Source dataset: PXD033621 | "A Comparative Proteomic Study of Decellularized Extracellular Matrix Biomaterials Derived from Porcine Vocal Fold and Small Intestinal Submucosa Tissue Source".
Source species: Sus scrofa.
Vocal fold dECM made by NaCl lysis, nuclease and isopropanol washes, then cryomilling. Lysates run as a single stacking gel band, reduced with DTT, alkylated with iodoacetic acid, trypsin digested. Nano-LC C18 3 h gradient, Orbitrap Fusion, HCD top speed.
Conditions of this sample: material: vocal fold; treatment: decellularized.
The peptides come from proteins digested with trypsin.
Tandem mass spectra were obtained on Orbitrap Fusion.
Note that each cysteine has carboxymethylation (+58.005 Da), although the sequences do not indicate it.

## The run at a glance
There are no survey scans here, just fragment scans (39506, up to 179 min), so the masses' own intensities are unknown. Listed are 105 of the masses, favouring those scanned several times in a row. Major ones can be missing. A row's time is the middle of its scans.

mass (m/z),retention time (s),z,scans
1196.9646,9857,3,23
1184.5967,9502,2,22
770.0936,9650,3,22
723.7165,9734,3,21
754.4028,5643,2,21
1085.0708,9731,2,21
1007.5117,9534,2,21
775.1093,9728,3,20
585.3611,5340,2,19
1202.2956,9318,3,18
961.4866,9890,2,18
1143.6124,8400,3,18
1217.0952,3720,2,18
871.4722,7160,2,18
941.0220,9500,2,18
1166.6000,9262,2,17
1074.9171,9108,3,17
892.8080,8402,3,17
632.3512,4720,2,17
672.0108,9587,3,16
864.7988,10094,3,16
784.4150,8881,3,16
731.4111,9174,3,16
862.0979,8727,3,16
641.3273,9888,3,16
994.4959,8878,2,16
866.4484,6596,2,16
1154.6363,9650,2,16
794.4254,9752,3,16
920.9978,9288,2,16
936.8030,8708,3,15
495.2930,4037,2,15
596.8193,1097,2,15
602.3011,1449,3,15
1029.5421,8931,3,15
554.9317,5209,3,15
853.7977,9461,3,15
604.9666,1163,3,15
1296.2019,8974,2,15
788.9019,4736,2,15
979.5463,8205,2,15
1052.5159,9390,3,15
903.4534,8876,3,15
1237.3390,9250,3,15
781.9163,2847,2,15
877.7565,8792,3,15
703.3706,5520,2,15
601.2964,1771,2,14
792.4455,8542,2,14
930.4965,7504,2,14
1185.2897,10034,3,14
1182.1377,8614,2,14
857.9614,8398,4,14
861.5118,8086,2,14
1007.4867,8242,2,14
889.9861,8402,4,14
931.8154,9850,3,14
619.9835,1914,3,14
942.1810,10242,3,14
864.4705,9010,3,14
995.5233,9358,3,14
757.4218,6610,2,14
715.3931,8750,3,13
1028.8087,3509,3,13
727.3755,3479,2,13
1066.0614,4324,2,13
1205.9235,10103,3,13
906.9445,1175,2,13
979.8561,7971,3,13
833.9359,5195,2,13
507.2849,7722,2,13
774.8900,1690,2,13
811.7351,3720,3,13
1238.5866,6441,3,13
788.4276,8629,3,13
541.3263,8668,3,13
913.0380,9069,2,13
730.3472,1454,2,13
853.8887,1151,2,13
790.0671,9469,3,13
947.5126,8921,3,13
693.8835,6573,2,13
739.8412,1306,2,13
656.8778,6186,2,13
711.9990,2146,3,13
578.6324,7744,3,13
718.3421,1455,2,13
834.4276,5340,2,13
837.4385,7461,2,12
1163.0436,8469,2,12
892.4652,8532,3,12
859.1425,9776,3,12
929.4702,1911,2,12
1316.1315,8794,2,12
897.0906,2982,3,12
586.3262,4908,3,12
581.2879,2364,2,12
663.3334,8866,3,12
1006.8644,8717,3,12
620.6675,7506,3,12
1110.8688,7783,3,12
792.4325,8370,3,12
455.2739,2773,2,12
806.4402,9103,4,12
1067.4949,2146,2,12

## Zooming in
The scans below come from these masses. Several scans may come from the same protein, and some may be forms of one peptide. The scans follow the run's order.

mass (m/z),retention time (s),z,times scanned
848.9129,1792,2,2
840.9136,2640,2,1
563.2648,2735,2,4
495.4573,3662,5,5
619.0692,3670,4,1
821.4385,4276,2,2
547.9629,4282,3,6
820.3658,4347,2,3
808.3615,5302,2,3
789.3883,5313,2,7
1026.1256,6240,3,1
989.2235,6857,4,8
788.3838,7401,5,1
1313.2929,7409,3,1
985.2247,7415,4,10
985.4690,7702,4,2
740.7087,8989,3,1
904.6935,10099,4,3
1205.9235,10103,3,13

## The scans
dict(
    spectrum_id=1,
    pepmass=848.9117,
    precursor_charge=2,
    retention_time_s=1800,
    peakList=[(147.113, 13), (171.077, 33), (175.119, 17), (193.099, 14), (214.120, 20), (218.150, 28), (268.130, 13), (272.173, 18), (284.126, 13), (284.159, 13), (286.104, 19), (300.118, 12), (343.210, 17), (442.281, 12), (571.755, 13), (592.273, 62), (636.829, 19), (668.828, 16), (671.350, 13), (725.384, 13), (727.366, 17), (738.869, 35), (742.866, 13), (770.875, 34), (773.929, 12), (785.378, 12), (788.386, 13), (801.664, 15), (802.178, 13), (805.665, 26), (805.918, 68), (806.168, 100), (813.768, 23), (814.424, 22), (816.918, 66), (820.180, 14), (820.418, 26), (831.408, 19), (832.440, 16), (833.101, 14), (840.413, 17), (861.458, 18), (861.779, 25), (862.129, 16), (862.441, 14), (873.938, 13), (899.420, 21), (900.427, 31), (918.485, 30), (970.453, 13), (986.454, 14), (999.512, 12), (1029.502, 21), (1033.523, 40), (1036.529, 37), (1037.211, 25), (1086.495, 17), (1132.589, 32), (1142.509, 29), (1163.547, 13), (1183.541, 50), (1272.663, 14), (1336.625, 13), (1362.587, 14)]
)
Proposed sequence: GVGFGM(ox)VDSEKDAAVAK (prob. 0.99)
Source protein: Calsequestrin (CASQ1, A0A8D0QQ55)
Fragment assignments: 147.113 is y1, 218.150 is y2, 918.485 is y9, 1033.523 is y10, 1132.589 is y11, 1336.625 is y13, 668.828 is y13++, 770.875 is y15++, 820.418 is y16++, 214.120 is b3, 814.424 is y8-NH3, 636.829 is y13-CH4SO++, 738.869 is y15-CH4SO++, 1362.587 is b14-H2O, 816.918 is parent-CH4SO++, 840.413 is parent-NH3++

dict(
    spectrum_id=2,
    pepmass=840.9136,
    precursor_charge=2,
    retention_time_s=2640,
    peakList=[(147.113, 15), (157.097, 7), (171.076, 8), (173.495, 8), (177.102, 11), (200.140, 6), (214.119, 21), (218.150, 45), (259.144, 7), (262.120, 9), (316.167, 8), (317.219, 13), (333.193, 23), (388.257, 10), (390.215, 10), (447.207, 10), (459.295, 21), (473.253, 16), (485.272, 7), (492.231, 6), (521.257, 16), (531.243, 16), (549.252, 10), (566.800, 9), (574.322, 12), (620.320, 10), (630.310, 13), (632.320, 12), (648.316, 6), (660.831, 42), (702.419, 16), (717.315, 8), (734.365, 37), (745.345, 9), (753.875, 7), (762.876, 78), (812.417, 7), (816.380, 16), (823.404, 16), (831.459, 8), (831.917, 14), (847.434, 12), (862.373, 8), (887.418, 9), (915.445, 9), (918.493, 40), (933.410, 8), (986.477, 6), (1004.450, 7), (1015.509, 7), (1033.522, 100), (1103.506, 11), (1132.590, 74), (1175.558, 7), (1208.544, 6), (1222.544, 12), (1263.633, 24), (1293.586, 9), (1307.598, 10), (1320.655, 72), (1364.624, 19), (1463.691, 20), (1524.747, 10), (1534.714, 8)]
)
Against scan 1, the neutral mass is about 16.00 Da lighter. Recurring here: scan 1's b3, y1, y2, y9, y10 and y11. Shifted by that mass, divided by the ion's charge: that scan's y13 to 1320.655, y13++ to 660.831, y15++ to 762.876, y16++ to 812.417.
Proposed sequence: GVGFGMVDSEKDAAVAK (prob. 0.99)
Source protein: Calsequestrin (CASQ1, A0A8D0QQ55)
Fragment assignments: 147.113 is y1, 218.150 is y2, 317.219 is y3, 388.257 is y4, 459.295 is y5, 574.322 is y6, 702.419 is y7, 831.459 is y8, 918.493 is y9, 1033.522 is y10, 1132.590 is y11, 566.800 is y11++, 1263.633 is y12, 632.320 is y12++, 1320.655 is y13, 660.831 is y13++, 734.365 is y14++, 1524.747 is y15, 762.876 is y15++, 812.417 is y16++, 157.097 is b2, 214.119 is b3, 549.252 is b6, 648.316 is b7, 1222.544 is b12, 1293.586 is b13, 1364.624 is b14, 1463.691 is b15, 1534.714 is b16, 200.140 is y2-H2O, 1015.509 is y10-H2O, 753.875 is y15-H2O++, 531.243 is b6-H2O, 630.310 is b7-H2O, 745.345 is b8-H2O, 521.257 is a6, 831.917 is parent-H2O++, 262.120 is internal GFG

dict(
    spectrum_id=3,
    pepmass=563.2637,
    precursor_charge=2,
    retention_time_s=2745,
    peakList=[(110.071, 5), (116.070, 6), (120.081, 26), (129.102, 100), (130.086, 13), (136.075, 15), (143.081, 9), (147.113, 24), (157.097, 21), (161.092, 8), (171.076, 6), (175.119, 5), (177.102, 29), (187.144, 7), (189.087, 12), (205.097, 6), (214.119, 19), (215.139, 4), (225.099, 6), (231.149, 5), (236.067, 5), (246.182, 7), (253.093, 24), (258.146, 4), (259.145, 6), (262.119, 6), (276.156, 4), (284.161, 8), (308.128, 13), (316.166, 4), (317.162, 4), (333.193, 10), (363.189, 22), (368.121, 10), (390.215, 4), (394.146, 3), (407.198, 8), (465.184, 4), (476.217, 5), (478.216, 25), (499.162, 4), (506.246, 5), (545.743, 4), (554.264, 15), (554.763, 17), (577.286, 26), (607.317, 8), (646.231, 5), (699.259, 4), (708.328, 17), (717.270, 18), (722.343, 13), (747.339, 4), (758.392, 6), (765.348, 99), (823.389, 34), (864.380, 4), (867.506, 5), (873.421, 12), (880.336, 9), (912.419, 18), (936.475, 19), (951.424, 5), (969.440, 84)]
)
Against scan 2, the neutral mass is about 555.30 Da lighter. Recurring here: scan 2's b2, b3 and y1. Shifted by that mass: that scan's y8 to 276.156 (y2 here), y9 to 363.189 (y3 here), y10 to 478.216 (y4 here), y11 to 577.286 (y5 here), y12 to 708.328 (y6 here).
Proposed sequence: GVGFGMVDSEK (prob. 0.99)
Source protein: Calsequestrin (CASQ1, A0A8D0QQ55)
Fragment assignments: 147.113 is y1, 276.156 is y2, 363.189 is y3, 478.216 is y4, 577.286 is y5, 708.328 is y6, 765.348 is y7, 912.419 is y8, 969.440 is y9, 157.097 is b2, 214.119 is b3, 130.086 is y1-NH3, 258.146 is y2-H2O, 747.339 is y7-H2O, 951.424 is y9-H2O, 476.217 is y9-H2O++, 129.102 is a2, 554.264 is parent-H2O++, 177.102 is internal GF-CO, 205.097 is internal GF, 262.119 is internal GFG, 120.081 is imm(F), 554.763 is parent-H2O++ isotope

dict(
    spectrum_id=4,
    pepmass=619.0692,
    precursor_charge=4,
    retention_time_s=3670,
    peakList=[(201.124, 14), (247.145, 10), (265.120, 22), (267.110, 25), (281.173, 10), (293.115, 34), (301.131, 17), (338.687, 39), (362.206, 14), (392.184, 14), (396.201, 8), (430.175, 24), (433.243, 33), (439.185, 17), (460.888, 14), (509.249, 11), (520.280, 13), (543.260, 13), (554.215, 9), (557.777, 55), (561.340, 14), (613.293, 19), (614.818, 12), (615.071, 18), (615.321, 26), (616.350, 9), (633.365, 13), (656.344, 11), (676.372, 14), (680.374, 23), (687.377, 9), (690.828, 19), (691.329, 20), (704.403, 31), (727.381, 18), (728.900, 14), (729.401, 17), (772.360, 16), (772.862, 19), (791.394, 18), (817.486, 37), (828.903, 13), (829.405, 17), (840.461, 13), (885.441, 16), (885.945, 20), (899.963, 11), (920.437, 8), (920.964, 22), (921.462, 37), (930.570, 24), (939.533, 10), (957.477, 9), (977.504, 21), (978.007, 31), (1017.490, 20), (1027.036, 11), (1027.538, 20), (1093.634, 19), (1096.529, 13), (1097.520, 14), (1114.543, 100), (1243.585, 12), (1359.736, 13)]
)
Proposed sequence: KYEVLALLYHEPPEDDKASQK (prob. 0.99)
Source protein: Calsequestrin (CASQ1, A0A8D0QQ55)
Fragment assignments: 362.206 is y3, 433.243 is y4, 561.340 is y5, 281.173 is y5++, 676.372 is y6, 338.687 is y6++, 791.394 is y7, 396.201 is y7++, 920.437 is y8, 1017.490 is y9, 509.249 is y9++, 1114.543 is y10, 557.777 is y10++, 1243.585 is y11, 690.828 is y12++, 460.888 is y12+++, 772.360 is y13++, 828.903 is y14++, 885.441 is y15++, 920.964 is y16++, 977.504 is y17++, 1027.036 is y18++, 520.280 is b4, 633.365 is b5, 704.403 is b6, 817.486 is b7, 930.570 is b8, 1093.634 is b9, 1359.736 is b11, 680.374 is b11++, 728.900 is b12++, 1096.529 is y10-H2O, 1097.520 is y10-NH3, 613.293 is y11-H2O++, 687.377 is b6-NH3, 614.818 is parent-NH3++++, 265.120 is internal YE-CO, 267.110 is internal HE, 293.115 is internal YE, 301.131 is internal YH, 392.184 is internal YEV, 430.175 is internal YHE, 439.185 is internal PPED, 543.260 is internal LYHE, 554.215 is internal PPEDD, 615.071 is parent-NH3++++ isotope, 615.321 is parent-NH3++++ 2nd isotope, 691.329 is y12++ isotope, 729.401 is b12++ isotope, 772.862 is y13++ isotope, 829.405 is y14++ isotope, 885.945 is y15++ isotope, 921.462 is y16++ isotope, 978.007 is y17++ isotope, 1027.538 is y18++ isotope

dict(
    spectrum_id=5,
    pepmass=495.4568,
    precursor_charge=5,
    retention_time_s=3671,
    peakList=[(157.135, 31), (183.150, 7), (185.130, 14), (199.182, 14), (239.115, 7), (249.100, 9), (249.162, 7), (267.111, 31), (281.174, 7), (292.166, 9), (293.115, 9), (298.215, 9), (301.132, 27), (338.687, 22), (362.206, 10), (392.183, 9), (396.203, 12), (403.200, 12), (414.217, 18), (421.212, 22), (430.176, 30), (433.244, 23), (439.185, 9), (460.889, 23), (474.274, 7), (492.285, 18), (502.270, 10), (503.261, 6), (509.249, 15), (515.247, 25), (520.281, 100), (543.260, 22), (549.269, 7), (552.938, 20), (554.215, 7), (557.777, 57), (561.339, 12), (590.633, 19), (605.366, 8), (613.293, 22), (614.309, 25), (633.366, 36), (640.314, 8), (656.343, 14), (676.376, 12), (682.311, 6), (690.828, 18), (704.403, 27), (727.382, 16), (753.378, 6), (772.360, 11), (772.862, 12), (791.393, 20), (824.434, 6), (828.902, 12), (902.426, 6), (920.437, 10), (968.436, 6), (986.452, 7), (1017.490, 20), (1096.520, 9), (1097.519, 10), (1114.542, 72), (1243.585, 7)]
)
The same neutral mass as scan 4, at another charge and at about the same time. Shared peaks include scan 4's y9++, y10, y10++, y11, y12++, y12+++, y13++ and y14++.
Proposed sequence: KYEVLALLYHEPPEDDKASQK (prob. 0.99)
Source protein: Calsequestrin (CASQ1, A0A8D0QQ55)
Fragment assignments: 362.206 is y3, 433.244 is y4, 561.339 is y5, 281.174 is y5++, 338.687 is y6++, 791.393 is y7, 396.203 is y7++, 920.437 is y8, 1017.490 is y9, 509.249 is y9++, 1114.542 is y10, 557.777 is y10++, 1243.585 is y11, 690.828 is y12++, 460.889 is y12+++, 772.360 is y13++, 515.247 is y13+++, 828.902 is y14++, 552.938 is y14+++, 590.633 is y15+++, 614.309 is y16+++, 292.166 is b2, 421.212 is b3, 520.281 is b4, 633.366 is b5, 704.403 is b6, 902.426 is y8-H2O, 1097.519 is y10-NH3, 613.293 is y11-H2O++, 682.311 is y12-NH3++, 403.200 is b3-H2O, 502.270 is b4-H2O, 492.285 is a4, 605.366 is a5, 157.135 is internal LA-CO, 185.130 is internal LA, 239.115 is internal HE-CO, 249.100 is internal HE-H2O, 267.111 is internal HE, 293.115 is internal YE, 298.215 is internal LAL, 301.132 is internal YH, 392.183 is internal YEV, 414.217 is internal LYH, 430.176 is internal YHE, 439.185 is internal PPED, 543.260 is internal LYHE, 554.215 is internal PPEDD, 772.862 is y13++ isotope

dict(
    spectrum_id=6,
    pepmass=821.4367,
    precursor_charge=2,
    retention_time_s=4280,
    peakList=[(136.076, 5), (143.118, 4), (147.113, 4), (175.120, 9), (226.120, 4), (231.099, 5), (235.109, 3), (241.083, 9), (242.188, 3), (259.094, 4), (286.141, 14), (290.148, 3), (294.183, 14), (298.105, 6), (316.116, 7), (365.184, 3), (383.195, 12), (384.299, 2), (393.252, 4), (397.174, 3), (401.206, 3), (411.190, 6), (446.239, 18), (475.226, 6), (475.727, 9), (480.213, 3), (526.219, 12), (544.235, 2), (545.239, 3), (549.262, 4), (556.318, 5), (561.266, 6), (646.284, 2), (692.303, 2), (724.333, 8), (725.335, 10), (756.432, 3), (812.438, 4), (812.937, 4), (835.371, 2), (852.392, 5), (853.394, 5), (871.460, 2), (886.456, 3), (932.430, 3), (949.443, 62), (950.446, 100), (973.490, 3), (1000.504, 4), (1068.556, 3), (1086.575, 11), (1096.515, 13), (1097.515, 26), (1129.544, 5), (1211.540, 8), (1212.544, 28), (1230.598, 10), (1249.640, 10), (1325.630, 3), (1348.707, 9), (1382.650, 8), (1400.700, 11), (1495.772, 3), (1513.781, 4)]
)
Proposed sequence: KLGLTEEDSIYVFK (prob. 0.99)
Source protein: Calsequestrin (CASQ1, A0A8D0QQ55)
Fragment assignments: 147.113 is y1, 294.183 is y2, 393.252 is y3, 556.318 is y4, 756.432 is y6, 871.460 is y7, 1000.504 is y8, 1129.544 is y9, 1230.598 is y10, 1400.700 is y12, 1513.781 is y13, 242.188 is b2, 886.456 is b8, 973.490 is b9, 1086.575 is b10, 1249.640 is b11, 1348.707 is b12, 1495.772 is b13, 1068.556 is b10-H2O, 812.438 is parent-H2O++, 812.937 is parent-NH3++, 401.206 is internal GLTE, 136.076 is imm(Y)

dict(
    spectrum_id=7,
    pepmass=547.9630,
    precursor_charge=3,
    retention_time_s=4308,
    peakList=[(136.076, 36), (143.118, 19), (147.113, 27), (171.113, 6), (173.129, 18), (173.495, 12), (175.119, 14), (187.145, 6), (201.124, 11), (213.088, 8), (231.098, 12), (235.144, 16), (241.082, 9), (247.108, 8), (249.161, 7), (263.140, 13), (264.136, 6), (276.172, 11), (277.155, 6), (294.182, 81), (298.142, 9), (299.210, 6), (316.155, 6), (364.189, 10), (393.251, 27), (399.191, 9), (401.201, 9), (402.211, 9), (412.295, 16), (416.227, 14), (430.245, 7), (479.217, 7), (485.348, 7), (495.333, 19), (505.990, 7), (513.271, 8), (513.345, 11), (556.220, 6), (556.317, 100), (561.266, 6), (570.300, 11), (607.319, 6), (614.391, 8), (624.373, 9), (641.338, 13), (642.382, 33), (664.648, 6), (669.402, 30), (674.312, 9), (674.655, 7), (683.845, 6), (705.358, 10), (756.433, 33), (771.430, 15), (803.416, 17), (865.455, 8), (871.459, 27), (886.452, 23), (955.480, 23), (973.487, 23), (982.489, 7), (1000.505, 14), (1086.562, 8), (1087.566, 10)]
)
The same neutral mass as scan 6, in a different charge state and at about the same time. Shared peaks include scan 6's b10, y1, y2, y3, y4, y6, y7 and y8.
Proposed sequence: KLGLTEEDSIYVFK (prob. 0.99)
Source protein: Calsequestrin (CASQ1, A0A8D0QQ55)
Fragment assignments: 147.113 is y1, 294.182 is y2, 393.251 is y3, 556.317 is y4, 669.402 is y5, 756.433 is y6, 871.459 is y7, 1000.505 is y8, 299.210 is b3, 412.295 is b4, 513.345 is b5, 642.382 is b6, 771.430 is b7, 886.452 is b8, 973.487 is b9, 1086.562 is b10, 276.172 is y2-H2O, 277.155 is y2-NH3, 982.489 is y8-H2O, 495.333 is b5-H2O, 624.373 is b6-H2O, 955.480 is b9-H2O, 485.348 is a5, 614.391 is a6, 143.118 is internal LG-CO, 171.113 is internal LG, 173.129 is internal SI-CO, 201.124 is internal SI, 213.088 is internal TE-H2O, 231.098 is internal TE, 235.144 is internal YV-CO, 263.140 is internal YV, 364.189 is internal SIY, 479.217 is internal DSIY, 136.076 is imm(Y), 1087.566 is b10 isotope

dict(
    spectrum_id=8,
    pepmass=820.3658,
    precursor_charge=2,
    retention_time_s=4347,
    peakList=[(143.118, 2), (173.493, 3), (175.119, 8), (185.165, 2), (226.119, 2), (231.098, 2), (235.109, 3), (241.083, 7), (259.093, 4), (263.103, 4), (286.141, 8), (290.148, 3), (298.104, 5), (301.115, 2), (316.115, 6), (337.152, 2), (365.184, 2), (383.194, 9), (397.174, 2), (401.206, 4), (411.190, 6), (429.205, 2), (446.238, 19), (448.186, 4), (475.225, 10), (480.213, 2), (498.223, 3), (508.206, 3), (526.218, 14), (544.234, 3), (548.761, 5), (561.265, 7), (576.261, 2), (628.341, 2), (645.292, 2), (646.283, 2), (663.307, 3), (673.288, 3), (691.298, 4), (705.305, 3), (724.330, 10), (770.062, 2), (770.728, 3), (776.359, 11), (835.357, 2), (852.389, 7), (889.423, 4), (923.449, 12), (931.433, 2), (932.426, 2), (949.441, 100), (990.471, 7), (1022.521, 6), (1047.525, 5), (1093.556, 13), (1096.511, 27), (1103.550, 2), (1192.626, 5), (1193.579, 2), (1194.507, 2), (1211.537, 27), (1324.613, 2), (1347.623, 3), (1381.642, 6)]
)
Proposed sequence: EEGLDFPQYDGVDR (prob. 0.99)
Source protein: Calsequestrin (CASQ1, A0A8D0QQ55)
Fragment assignments: 175.119 is y1, 290.148 is y2, 446.238 is y4, 561.265 is y5, 724.330 is y6, 852.389 is y7, 949.441 is y8, 475.225 is y8++, 1096.511 is y9, 548.761 is y9++, 1211.537 is y10, 1324.613 is y11, 1381.642 is y12, 259.093 is b2, 316.115 is b3, 429.205 is b4, 691.298 is b6, 1194.507 is b10, 835.357 is y7-NH3, 931.433 is y8-H2O, 241.083 is b2-H2O, 298.104 is b3-H2O, 411.190 is b4-H2O, 526.218 is b5-H2O, 673.288 is b6-H2O, 231.098 is a2, 401.206 is a4, 226.119 is internal PQ, 235.109 is internal DF-CO, 263.103 is internal DF, 286.141 is internal GLD

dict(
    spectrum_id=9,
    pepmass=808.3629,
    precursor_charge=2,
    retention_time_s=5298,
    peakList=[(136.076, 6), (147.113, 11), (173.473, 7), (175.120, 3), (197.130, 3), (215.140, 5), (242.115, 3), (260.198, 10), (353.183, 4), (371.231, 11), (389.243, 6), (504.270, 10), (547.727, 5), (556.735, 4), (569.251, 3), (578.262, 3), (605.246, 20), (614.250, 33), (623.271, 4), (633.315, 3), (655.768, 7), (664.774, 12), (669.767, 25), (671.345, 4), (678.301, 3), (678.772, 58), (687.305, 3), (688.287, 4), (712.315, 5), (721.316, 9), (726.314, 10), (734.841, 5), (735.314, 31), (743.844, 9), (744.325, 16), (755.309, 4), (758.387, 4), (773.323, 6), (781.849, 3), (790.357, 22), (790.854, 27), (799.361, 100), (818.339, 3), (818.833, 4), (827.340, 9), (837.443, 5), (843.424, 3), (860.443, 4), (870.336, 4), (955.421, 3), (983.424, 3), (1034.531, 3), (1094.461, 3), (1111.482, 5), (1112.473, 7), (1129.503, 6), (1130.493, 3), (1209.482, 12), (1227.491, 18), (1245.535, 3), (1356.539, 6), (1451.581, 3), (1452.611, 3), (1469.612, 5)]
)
Proposed sequence: ELQAFENIEDEIK with a calcium ion in place of two protons (+37.947 Da); the site is not settled (prob. 0.90)
Source protein: Calsequestrin (CASQ1, A0A8D0QQ55)
Fragment assignments: 147.113 is y1, 260.198 is y2, 389.243 is y3, 504.270 is y4, 633.315 is y5, 860.443 is y7, 1245.535 is y10, 623.271 is y10++, 687.305 is y11++, 743.844 is y12++, 870.336 is b7, 983.424 is b8, 1112.473 is b9, 1227.491 is b10, 1356.539 is b11, 1469.612 is b12, 371.231 is y3-H2O, 843.424 is y7-NH3, 678.301 is y11-H2O++, 734.841 is y12-H2O++, 353.183 is b3-H2O, 1094.461 is b9-H2O, 1209.482 is b10-H2O, 1452.611 is b12-NH3, 215.140 is a2, 955.421 is a8, 799.361 is parent-H2O++

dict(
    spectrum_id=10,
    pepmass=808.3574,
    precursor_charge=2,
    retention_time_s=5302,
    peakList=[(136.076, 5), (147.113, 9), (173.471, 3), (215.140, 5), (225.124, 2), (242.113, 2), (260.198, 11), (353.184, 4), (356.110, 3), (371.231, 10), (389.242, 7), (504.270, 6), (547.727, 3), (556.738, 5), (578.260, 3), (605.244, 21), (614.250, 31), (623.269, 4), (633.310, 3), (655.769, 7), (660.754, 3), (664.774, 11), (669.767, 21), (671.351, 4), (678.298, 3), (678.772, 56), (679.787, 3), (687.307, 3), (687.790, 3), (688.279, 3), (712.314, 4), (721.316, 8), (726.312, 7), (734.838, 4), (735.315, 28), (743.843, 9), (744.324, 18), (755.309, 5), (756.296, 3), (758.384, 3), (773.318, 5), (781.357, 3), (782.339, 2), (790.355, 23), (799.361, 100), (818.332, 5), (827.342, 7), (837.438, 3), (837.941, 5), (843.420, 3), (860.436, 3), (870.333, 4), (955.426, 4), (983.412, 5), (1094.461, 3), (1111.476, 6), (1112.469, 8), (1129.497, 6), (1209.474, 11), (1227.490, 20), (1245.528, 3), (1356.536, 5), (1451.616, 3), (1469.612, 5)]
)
Proposed sequence: unidentified

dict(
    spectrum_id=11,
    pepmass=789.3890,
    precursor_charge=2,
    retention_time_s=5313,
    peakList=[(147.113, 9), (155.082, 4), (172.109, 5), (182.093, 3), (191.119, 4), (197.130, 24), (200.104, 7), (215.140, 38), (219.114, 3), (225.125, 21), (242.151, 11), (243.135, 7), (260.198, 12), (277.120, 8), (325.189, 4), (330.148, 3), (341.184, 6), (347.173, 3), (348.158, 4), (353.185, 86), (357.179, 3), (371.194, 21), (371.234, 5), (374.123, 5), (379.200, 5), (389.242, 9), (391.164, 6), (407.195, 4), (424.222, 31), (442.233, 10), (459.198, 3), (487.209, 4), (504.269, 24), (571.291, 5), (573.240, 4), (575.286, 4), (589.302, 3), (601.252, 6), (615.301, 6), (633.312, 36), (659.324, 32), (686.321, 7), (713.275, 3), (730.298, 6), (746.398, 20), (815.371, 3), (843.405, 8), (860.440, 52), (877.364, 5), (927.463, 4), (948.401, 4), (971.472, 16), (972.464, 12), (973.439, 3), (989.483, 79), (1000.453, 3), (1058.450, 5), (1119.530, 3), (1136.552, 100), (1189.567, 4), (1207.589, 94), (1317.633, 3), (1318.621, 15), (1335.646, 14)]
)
Relative to scan 9, this peptide measures about 37.95 Da lighter. Shared peaks include scan 9's y1, y2, y3, y4, y5 and y7. Moved by the same mass: scan 9's y10 to 1207.589.
Proposed sequence: ELQAFENIEDEIK (prob. 0.99)
Source protein: Calsequestrin (CASQ1, A0A8D0QQ55)
Fragment assignments: 147.113 is y1, 260.198 is y2, 389.242 is y3, 504.269 is y4, 633.312 is y5, 746.398 is y6, 860.440 is y7, 989.483 is y8, 1136.552 is y9, 1207.589 is y10, 1335.646 is y11, 243.135 is b2, 371.194 is b3, 442.233 is b4, 589.302 is b5, 371.234 is y3-H2O, 615.301 is y5-H2O, 971.472 is y8-H2O, 972.464 is y8-NH3, 1119.530 is y9-NH3, 1317.633 is y11-H2O, 1318.621 is y11-NH3, 659.324 is y11-H2O++, 225.125 is b2-H2O, 353.185 is b3-H2O, 424.222 is b4-H2O, 571.291 is b5-H2O, 927.463 is b8-H2O, 215.140 is a2, 172.109 is internal QA-CO, 191.119 is internal AF-CO, 200.104 is internal QA, 219.114 is internal AF, 242.151 is internal LQ, 277.120 is internal FE, 330.148 is internal AFE-H2O, 347.173 is internal QAF, 348.158 is internal AFE, 357.179 is internal ENI, 374.123 is internal EDE, 391.164 is internal FEN, 487.209 is internal IEDE

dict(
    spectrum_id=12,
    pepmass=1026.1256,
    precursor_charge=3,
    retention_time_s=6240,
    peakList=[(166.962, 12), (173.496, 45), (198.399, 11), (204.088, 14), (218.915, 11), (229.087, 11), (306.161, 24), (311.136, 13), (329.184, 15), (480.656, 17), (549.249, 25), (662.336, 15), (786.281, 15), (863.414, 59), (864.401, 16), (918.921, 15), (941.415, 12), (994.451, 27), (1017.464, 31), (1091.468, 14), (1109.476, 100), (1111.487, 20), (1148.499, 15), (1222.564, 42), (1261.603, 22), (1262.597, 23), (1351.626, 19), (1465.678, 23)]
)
Proposed sequence: LKEAQNTCAMLTTFN(deam)EIDMSNIQDMR (prob. 0.75); alternatively LKEAQNTCAMLTTFNEIDMSNIQDMR picked at isotope +1 (prob. 0.15)
Either deamidation, or the instrument picked a heavier isotope.
Source protein: Dihydrolipoyllysine-residue succinyltransferase component of 2-oxoglutarate dehydrogenase complex, mitochondrial (DLST, Q9N0F1)
Fragment assignments, taking the likeliest candidate: 306.161 is y2, 549.249 is y4, 662.336 is y5, 863.414 is y7, 994.451 is y8, 1109.476 is y9, 1222.564 is y10, 1351.626 is y11, 1017.464 is b9, 1148.499 is b10, 1261.603 is b11, 1091.468 is y9-H2O, 918.921 is b16-H2O++, 329.184 is internal KEA, 1262.597 is b11 isotope

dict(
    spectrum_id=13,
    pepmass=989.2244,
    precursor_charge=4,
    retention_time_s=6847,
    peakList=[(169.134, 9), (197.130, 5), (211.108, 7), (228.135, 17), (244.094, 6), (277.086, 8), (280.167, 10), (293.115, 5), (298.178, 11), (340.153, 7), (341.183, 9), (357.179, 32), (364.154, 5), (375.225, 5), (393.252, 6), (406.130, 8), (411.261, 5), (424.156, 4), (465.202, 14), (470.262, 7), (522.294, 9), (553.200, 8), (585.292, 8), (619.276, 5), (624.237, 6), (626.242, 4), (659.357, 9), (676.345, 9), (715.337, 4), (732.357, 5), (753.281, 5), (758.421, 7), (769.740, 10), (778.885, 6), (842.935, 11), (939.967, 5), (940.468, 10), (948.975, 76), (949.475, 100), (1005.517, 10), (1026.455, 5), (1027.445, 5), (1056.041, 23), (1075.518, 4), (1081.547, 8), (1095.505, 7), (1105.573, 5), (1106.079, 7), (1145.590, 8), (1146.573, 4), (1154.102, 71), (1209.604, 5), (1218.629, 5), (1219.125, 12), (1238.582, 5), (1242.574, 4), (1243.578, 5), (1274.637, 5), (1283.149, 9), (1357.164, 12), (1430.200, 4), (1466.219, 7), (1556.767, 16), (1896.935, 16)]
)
Proposed sequence: LNEIDFYEAFM(ox)EEPVTIPDKPNSEEEIVHFVEK (prob. 0.99)
Source protein: Calsequestrin (CASQ1, A0A8D0QQ55)
Fragment assignments: 375.225 is y3, 522.294 is y4, 659.357 is y5, 758.421 is y6, 1556.767 is y13, 778.885 is y13++, 842.935 is y14++, 1896.935 is y16, 948.975 is y16++, 1005.517 is y17++, 1056.041 is y18++, 1105.573 is y19++, 1154.102 is y20++, 769.740 is y20+++, 1218.629 is y21++, 1283.149 is y22++, 1430.200 is y24++, 228.135 is b2, 357.179 is b3, 470.262 is b4, 585.292 is b5, 732.357 is b6, 1095.505 is b9, 1242.574 is b10, 939.967 is y16-H2O++, 940.468 is y16-NH3++, 1145.590 is y20-NH3++, 1274.637 is y22-NH3++, 211.108 is b2-NH3, 340.153 is b3-NH3, 715.337 is b6-NH3, 169.134 is internal PV-CO, 197.130 is internal PV, 244.094 is internal NE, 277.086 is internal M(ox)E, 280.167 is internal PVT-H2O, 293.115 is internal YE, 298.178 is internal PVT, 341.183 is internal PDK, 364.154 is internal YEA, 406.130 is internal M(ox)EE, 411.261 is internal PVTI, 424.156 is internal FM(ox)E, 553.200 is internal FM(ox)EE, 949.475 is y16++ isotope, 1106.079 is y19++ isotope, 1219.125 is y21++ isotope, 1243.578 is b10 isotope

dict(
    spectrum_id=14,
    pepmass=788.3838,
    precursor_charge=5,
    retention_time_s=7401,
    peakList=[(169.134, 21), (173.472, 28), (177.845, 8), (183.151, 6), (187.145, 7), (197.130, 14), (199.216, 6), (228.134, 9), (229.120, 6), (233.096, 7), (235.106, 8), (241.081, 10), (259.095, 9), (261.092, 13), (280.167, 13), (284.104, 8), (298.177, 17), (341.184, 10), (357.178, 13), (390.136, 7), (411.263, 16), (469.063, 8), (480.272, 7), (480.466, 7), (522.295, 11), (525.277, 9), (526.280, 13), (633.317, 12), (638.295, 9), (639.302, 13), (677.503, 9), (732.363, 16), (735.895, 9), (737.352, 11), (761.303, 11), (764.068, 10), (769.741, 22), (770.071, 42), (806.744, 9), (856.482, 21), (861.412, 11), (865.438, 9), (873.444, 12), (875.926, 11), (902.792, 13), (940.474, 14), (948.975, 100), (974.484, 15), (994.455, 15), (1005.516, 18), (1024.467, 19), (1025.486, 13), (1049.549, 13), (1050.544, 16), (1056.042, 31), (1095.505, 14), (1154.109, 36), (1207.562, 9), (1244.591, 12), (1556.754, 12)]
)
Against scan 13, the neutral mass is about 15.99 Da lighter. Shared peaks include scan 13's b9, y4, y13, y16++, y17++, y18++, y20++ and y20+++.
Proposed sequence: LNEIDFYEAFMEEPVTIPDKPNSEEEIVHFVEK (prob. 0.90)
Source protein: Calsequestrin (CASQ1, A0A8D0QQ55)
Fragment assignments: 522.295 is y4, 1556.754 is y13, 948.975 is y16++, 1005.516 is y17++, 1056.042 is y18++, 1154.109 is y20++, 769.741 is y20+++, 228.134 is b2, 357.178 is b3, 732.363 is b6, 1024.467 is b8, 1095.505 is b9, 280.167 is internal PVT-H2O, 298.177 is internal PVT, 341.184 is internal PDK, 390.136 is internal MEE, 411.263 is internal PVTI, 770.071 is y20+++ isotope

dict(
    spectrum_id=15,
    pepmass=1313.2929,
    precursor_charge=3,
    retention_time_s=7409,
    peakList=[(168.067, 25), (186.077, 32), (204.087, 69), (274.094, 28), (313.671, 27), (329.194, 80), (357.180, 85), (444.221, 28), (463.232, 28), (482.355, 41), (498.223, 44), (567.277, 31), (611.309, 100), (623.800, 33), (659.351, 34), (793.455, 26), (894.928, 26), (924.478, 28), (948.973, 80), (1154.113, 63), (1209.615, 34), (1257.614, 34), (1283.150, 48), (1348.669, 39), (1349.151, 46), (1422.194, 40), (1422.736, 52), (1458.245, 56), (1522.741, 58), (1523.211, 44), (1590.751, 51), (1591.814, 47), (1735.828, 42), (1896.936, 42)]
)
Same neutral mass as scan 14, in a different charge state and at about the same time. The peaks in common include that scan's b3, y16++ and y20++.
Proposed sequence: LNEIDFYEAFMEEPVTIPDKPNSEEEIVHFVEK (prob. 0.90)
Source protein: Calsequestrin (CASQ1, A0A8D0QQ55)
Fragment assignments: 659.351 is y5, 1896.936 is y16, 948.973 is y16++, 1154.113 is y20++, 1283.150 is y22++, 1348.669 is y23++, 1422.194 is y24++, 357.180 is b3, 1590.751 is b27++, 1209.615 is y21-H2O++, 567.277 is b5-H2O

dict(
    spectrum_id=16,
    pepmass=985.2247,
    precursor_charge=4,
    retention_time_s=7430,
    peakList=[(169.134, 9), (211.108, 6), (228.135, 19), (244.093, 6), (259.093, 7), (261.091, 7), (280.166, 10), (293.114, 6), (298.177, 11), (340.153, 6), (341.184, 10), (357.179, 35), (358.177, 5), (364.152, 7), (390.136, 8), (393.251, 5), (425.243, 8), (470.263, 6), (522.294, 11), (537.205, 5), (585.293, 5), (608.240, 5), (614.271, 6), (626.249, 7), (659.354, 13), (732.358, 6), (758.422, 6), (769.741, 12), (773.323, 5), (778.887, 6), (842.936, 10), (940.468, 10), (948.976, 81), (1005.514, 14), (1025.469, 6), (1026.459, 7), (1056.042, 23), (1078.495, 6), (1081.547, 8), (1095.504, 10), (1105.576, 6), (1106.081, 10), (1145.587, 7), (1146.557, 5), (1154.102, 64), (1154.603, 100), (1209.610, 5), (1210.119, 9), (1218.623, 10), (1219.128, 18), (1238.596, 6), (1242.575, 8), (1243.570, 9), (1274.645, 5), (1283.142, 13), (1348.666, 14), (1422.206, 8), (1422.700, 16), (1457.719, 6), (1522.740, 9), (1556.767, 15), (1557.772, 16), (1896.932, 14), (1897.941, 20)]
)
Same neutral mass as scan 15, at another charge and at about the same time. Shared peaks include scan 15's b3, y5, y16, y16++, y20++, y22++, y23++ and y24++.
Proposed sequence: LNEIDFYEAFMEEPVTIPDKPNSEEEIVHFVEK (prob. 0.99)
Source protein: Calsequestrin (CASQ1, A0A8D0QQ55)
Fragment assignments: 522.294 is y4, 659.354 is y5, 758.422 is y6, 1556.767 is y13, 778.887 is y13++, 842.936 is y14++, 1896.932 is y16, 948.976 is y16++, 1005.514 is y17++, 1056.042 is y18++, 1105.576 is y19++, 1154.102 is y20++, 769.741 is y20+++, 1218.623 is y21++, 1283.142 is y22++, 1348.666 is y23++, 1422.206 is y24++, 1457.719 is y25++, 228.135 is b2, 357.179 is b3, 470.263 is b4, 585.293 is b5, 732.358 is b6, 1095.504 is b9, 1242.575 is b10, 940.468 is y16-NH3++, 1145.587 is y20-NH3++, 1209.610 is y21-H2O++, 1210.119 is y21-NH3++, 211.108 is b2-NH3, 340.153 is b3-NH3, 244.093 is internal NE, 259.093 is internal EE, 261.091 is internal ME, 280.166 is internal PVT-H2O, 293.114 is internal YE, 298.177 is internal PVT, 341.184 is internal PDK, 364.152 is internal YEA, 390.136 is internal MEE, 537.205 is internal FMEE, 1106.081 is y19++ isotope, 1154.603 is y20++ isotope, 1219.128 is y21++ isotope, 1243.570 is b10 isotope, 1422.700 is y24++ isotope, 1557.772 is y13 isotope, 1897.941 is y16 isotope

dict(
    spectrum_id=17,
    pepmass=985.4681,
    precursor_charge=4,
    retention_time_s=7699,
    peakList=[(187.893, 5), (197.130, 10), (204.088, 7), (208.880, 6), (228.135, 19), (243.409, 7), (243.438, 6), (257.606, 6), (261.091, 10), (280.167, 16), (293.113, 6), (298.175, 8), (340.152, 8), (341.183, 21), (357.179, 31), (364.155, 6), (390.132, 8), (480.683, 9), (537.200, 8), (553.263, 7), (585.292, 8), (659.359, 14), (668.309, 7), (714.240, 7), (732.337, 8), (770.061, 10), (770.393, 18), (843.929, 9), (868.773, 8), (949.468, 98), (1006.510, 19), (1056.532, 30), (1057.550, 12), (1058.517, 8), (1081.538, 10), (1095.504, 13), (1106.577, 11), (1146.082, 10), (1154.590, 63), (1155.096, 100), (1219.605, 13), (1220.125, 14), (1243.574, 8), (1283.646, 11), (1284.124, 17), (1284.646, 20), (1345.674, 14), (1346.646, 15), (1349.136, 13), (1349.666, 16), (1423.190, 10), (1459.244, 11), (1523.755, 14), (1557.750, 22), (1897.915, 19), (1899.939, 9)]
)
Compared with scan 14, the neutral mass is about 0.96 Da heavier. Recurring here: that scan's b2, b3 and b9. Moved by the same mass, divided by the ion's charge: that scan's y16++ to 949.468, y18++ to 1056.532, y20++ to 1154.590, y20+++ to 770.061.
Proposed sequence: LNEIDFYEAFMEEPVTIPDKPN(deam)SEEEIVHFVEK (prob. 0.80)
Source protein: Calsequestrin (CASQ1, A0A8D0QQ55), if the peptide is right
Fragment assignments: 659.359 is y5, 1345.674 is y11, 1557.750 is y13, 1897.915 is y16, 949.468 is y16++, 1056.532 is y18++, 1154.590 is y20++, 770.061 is y20+++, 1283.646 is y22++, 228.135 is b2, 357.179 is b3, 585.292 is b5, 1095.504 is b9, 1146.082 is y20-NH3++, 340.152 is b3-NH3, 197.130 is internal PV, 261.091 is internal ME, 280.167 is internal PVT-H2O, 293.113 is internal YE, 298.175 is internal PVT, 341.183 is internal PDK, 364.155 is internal YEA, 390.132 is internal MEE, 537.200 is internal FMEE, 553.263 is internal PDKPN(deam), 770.393 is y20+++ isotope, 1155.096 is y20++ isotope

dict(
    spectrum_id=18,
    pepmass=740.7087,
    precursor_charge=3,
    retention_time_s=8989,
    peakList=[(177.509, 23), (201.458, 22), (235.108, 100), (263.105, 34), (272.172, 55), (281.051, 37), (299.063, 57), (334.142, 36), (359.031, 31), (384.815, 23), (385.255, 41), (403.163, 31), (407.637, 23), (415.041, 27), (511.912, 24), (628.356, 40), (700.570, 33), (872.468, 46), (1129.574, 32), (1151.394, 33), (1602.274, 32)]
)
Proposed sequence: DFASFPSINLQQMLNEIPR (prob. 0.90)
Source protein: KDEL motif-containing protein 2 (POGLUT3, F1SV18)
Fragment assignments: 272.172 is y2, 385.255 is y3, 872.468 is y7, 263.105 is b2, 334.142 is b3, 403.163 is b4-H2O, 235.108 is a2

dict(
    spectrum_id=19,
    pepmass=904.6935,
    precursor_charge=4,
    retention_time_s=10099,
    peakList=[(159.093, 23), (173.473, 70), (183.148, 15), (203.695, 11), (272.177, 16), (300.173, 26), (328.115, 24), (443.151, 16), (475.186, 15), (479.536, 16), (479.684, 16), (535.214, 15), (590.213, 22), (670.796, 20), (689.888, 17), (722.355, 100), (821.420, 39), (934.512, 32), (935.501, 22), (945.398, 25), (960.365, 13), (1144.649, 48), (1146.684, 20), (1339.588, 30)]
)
Proposed sequence: SVAQDNTDNPDLSIIWIDPDDFPLLVPYWEK (prob. 0.60)
Source protein: Calsequestrin (CASQ1, A0A8D0QQ55), if the peptide is right
Fragment assignments: 722.355 is y5, 821.420 is y6, 934.512 is y7, 1144.649 is y9, 945.398 is b9, 1339.588 is b13-H2O, 272.177 is internal IW-CO, 300.173 is internal IW, 328.115 is internal DPD, 475.186 is internal PDDF, 159.093 is imm(W)

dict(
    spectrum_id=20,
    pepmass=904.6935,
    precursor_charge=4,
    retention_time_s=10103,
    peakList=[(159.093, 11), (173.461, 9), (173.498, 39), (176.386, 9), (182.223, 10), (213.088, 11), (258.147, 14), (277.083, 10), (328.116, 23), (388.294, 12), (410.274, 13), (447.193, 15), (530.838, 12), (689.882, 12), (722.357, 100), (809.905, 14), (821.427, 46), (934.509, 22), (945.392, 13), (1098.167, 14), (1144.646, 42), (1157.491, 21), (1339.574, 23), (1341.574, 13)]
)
Proposed sequence: SVAQDNTDNPDLSIIWIDPDDFPLLVPYWEK (prob. 0.90)
Source protein: Calsequestrin (CASQ1, A0A8D0QQ55)
Fragment assignments: 722.357 is y5, 821.427 is y6, 934.509 is y7, 1144.646 is y9, 809.905 is y13++, 258.147 is b3, 945.392 is b9, 1157.491 is b11, 1339.574 is b13-H2O, 213.088 is internal PD, 328.116 is internal DPD, 159.093 is imm(W)

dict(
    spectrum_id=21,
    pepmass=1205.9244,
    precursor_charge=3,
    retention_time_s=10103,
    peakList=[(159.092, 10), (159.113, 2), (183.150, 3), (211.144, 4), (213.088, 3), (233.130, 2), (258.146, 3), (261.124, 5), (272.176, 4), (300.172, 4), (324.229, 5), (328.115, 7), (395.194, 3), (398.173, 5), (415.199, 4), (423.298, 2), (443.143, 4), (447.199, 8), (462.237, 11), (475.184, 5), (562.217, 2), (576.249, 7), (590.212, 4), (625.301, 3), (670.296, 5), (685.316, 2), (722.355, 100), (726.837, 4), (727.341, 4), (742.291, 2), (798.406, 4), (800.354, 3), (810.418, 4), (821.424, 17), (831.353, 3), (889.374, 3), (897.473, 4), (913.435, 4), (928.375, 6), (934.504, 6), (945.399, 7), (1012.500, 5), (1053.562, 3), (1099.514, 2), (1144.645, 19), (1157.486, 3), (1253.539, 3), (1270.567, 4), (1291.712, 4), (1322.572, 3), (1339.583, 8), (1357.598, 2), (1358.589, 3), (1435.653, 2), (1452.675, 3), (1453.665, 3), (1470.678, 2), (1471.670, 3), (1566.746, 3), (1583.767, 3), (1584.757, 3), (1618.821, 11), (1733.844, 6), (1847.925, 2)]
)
Same neutral mass as scan 20, at another charge and at about the same time. Recurring here: that scan's b3, b9, b11, y5, y6, y7 and y9.
Proposed sequence: SVAQDNTDNPDLSIIWIDPDDFPLLVPYWEK (prob. 0.99)
Source protein: Calsequestrin (CASQ1, A0A8D0QQ55)
Fragment assignments: 462.237 is y3, 625.301 is y4, 722.355 is y5, 821.424 is y6, 934.504 is y7, 1144.645 is y9, 1291.712 is y10, 1618.821 is y13, 1733.844 is y14, 258.146 is b3, 831.353 is b8, 945.399 is b9, 1157.486 is b11, 1270.567 is b12, 1357.598 is b13, 1470.678 is b14, 1583.767 is b15, 928.375 is b9-NH3, 1253.539 is b12-NH3, 1339.583 is b13-H2O, 1452.675 is b14-H2O, 1453.665 is b14-NH3, 1566.746 is b15-NH3, 159.113 is a2, 183.150 is internal PL-CO, 211.144 is internal PL, 213.088 is internal PD, 233.130 is internal PY-CO, 261.124 is internal PY, 272.176 is internal IW-CO, 300.172 is internal IW, 324.229 is internal PLL, 328.115 is internal DPD, 415.199 is internal WID, 423.298 is internal PLLV, 443.143 is internal DPDD, 475.184 is internal PDDF, 576.249 is internal PYWE, 159.092 is imm(W), 1471.670 is b14 isotope, 1584.757 is b15 isotope

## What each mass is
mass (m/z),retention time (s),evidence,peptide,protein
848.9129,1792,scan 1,GVGFGM(ox)VDSEKDAAVAK,CASQ1
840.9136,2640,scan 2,GVGFGMVDSEKDAAVAK,CASQ1
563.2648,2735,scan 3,GVGFGMVDSEK,CASQ1
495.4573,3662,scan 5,KYEVLALLYHEPPEDDKASQK,CASQ1
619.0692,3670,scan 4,KYEVLALLYHEPPEDDKASQK,CASQ1
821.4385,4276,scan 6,KLGLTEEDSIYVFK,CASQ1
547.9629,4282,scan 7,KLGLTEEDSIYVFK,CASQ1
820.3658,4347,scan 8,EEGLDFPQYDGVDR,CASQ1
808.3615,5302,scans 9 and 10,"ELQAFENIEDEIK, carrying a calcium ion in place of two protons (+37.947 Da) at an undetermined site",CASQ1
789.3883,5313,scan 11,ELQAFENIEDEIK,CASQ1
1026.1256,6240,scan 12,LKEAQNTCAMLTTFN(deam)EIDMSNIQDMR (uncertain),DLST
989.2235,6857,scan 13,LNEIDFYEAFM(ox)EEPVTIPDKPNSEEEIVHFVEK,CASQ1
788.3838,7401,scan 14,LNEIDFYEAFMEEPVTIPDKPNSEEEIVHFVEK,CASQ1
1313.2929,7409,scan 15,LNEIDFYEAFMEEPVTIPDKPNSEEEIVHFVEK,CASQ1
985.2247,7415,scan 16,LNEIDFYEAFMEEPVTIPDKPNSEEEIVHFVEK,CASQ1
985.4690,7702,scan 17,LNEIDFYEAFMEEPVTIPDKPN(deam)SEEEIVHFVEK (uncertain),"CASQ1, if the peptide is right"
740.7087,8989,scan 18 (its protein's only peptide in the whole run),DFASFPSINLQQMLNEIPR,POGLUT3 (rests on one peptide)
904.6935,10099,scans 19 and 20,SVAQDNTDNPDLSIIWIDPDDFPLLVPYWEK,CASQ1
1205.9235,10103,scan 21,SVAQDNTDNPDLSIIWIDPDDFPLLVPYWEK,CASQ1

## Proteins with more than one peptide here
- Scans 1, 2, 3, 4, 5, 6, 7, 8, 9, 11, 13, 14, 15, 16, 20 and 21: 8 peptides of Calsequestrin (CASQ1, A0A8D0QQ55). These scans cover residues 35-48, 63-83, 103-133, 169-181, 226-258 and 305-335 of its 463 residues. Scans 17 and 19 may belong here too.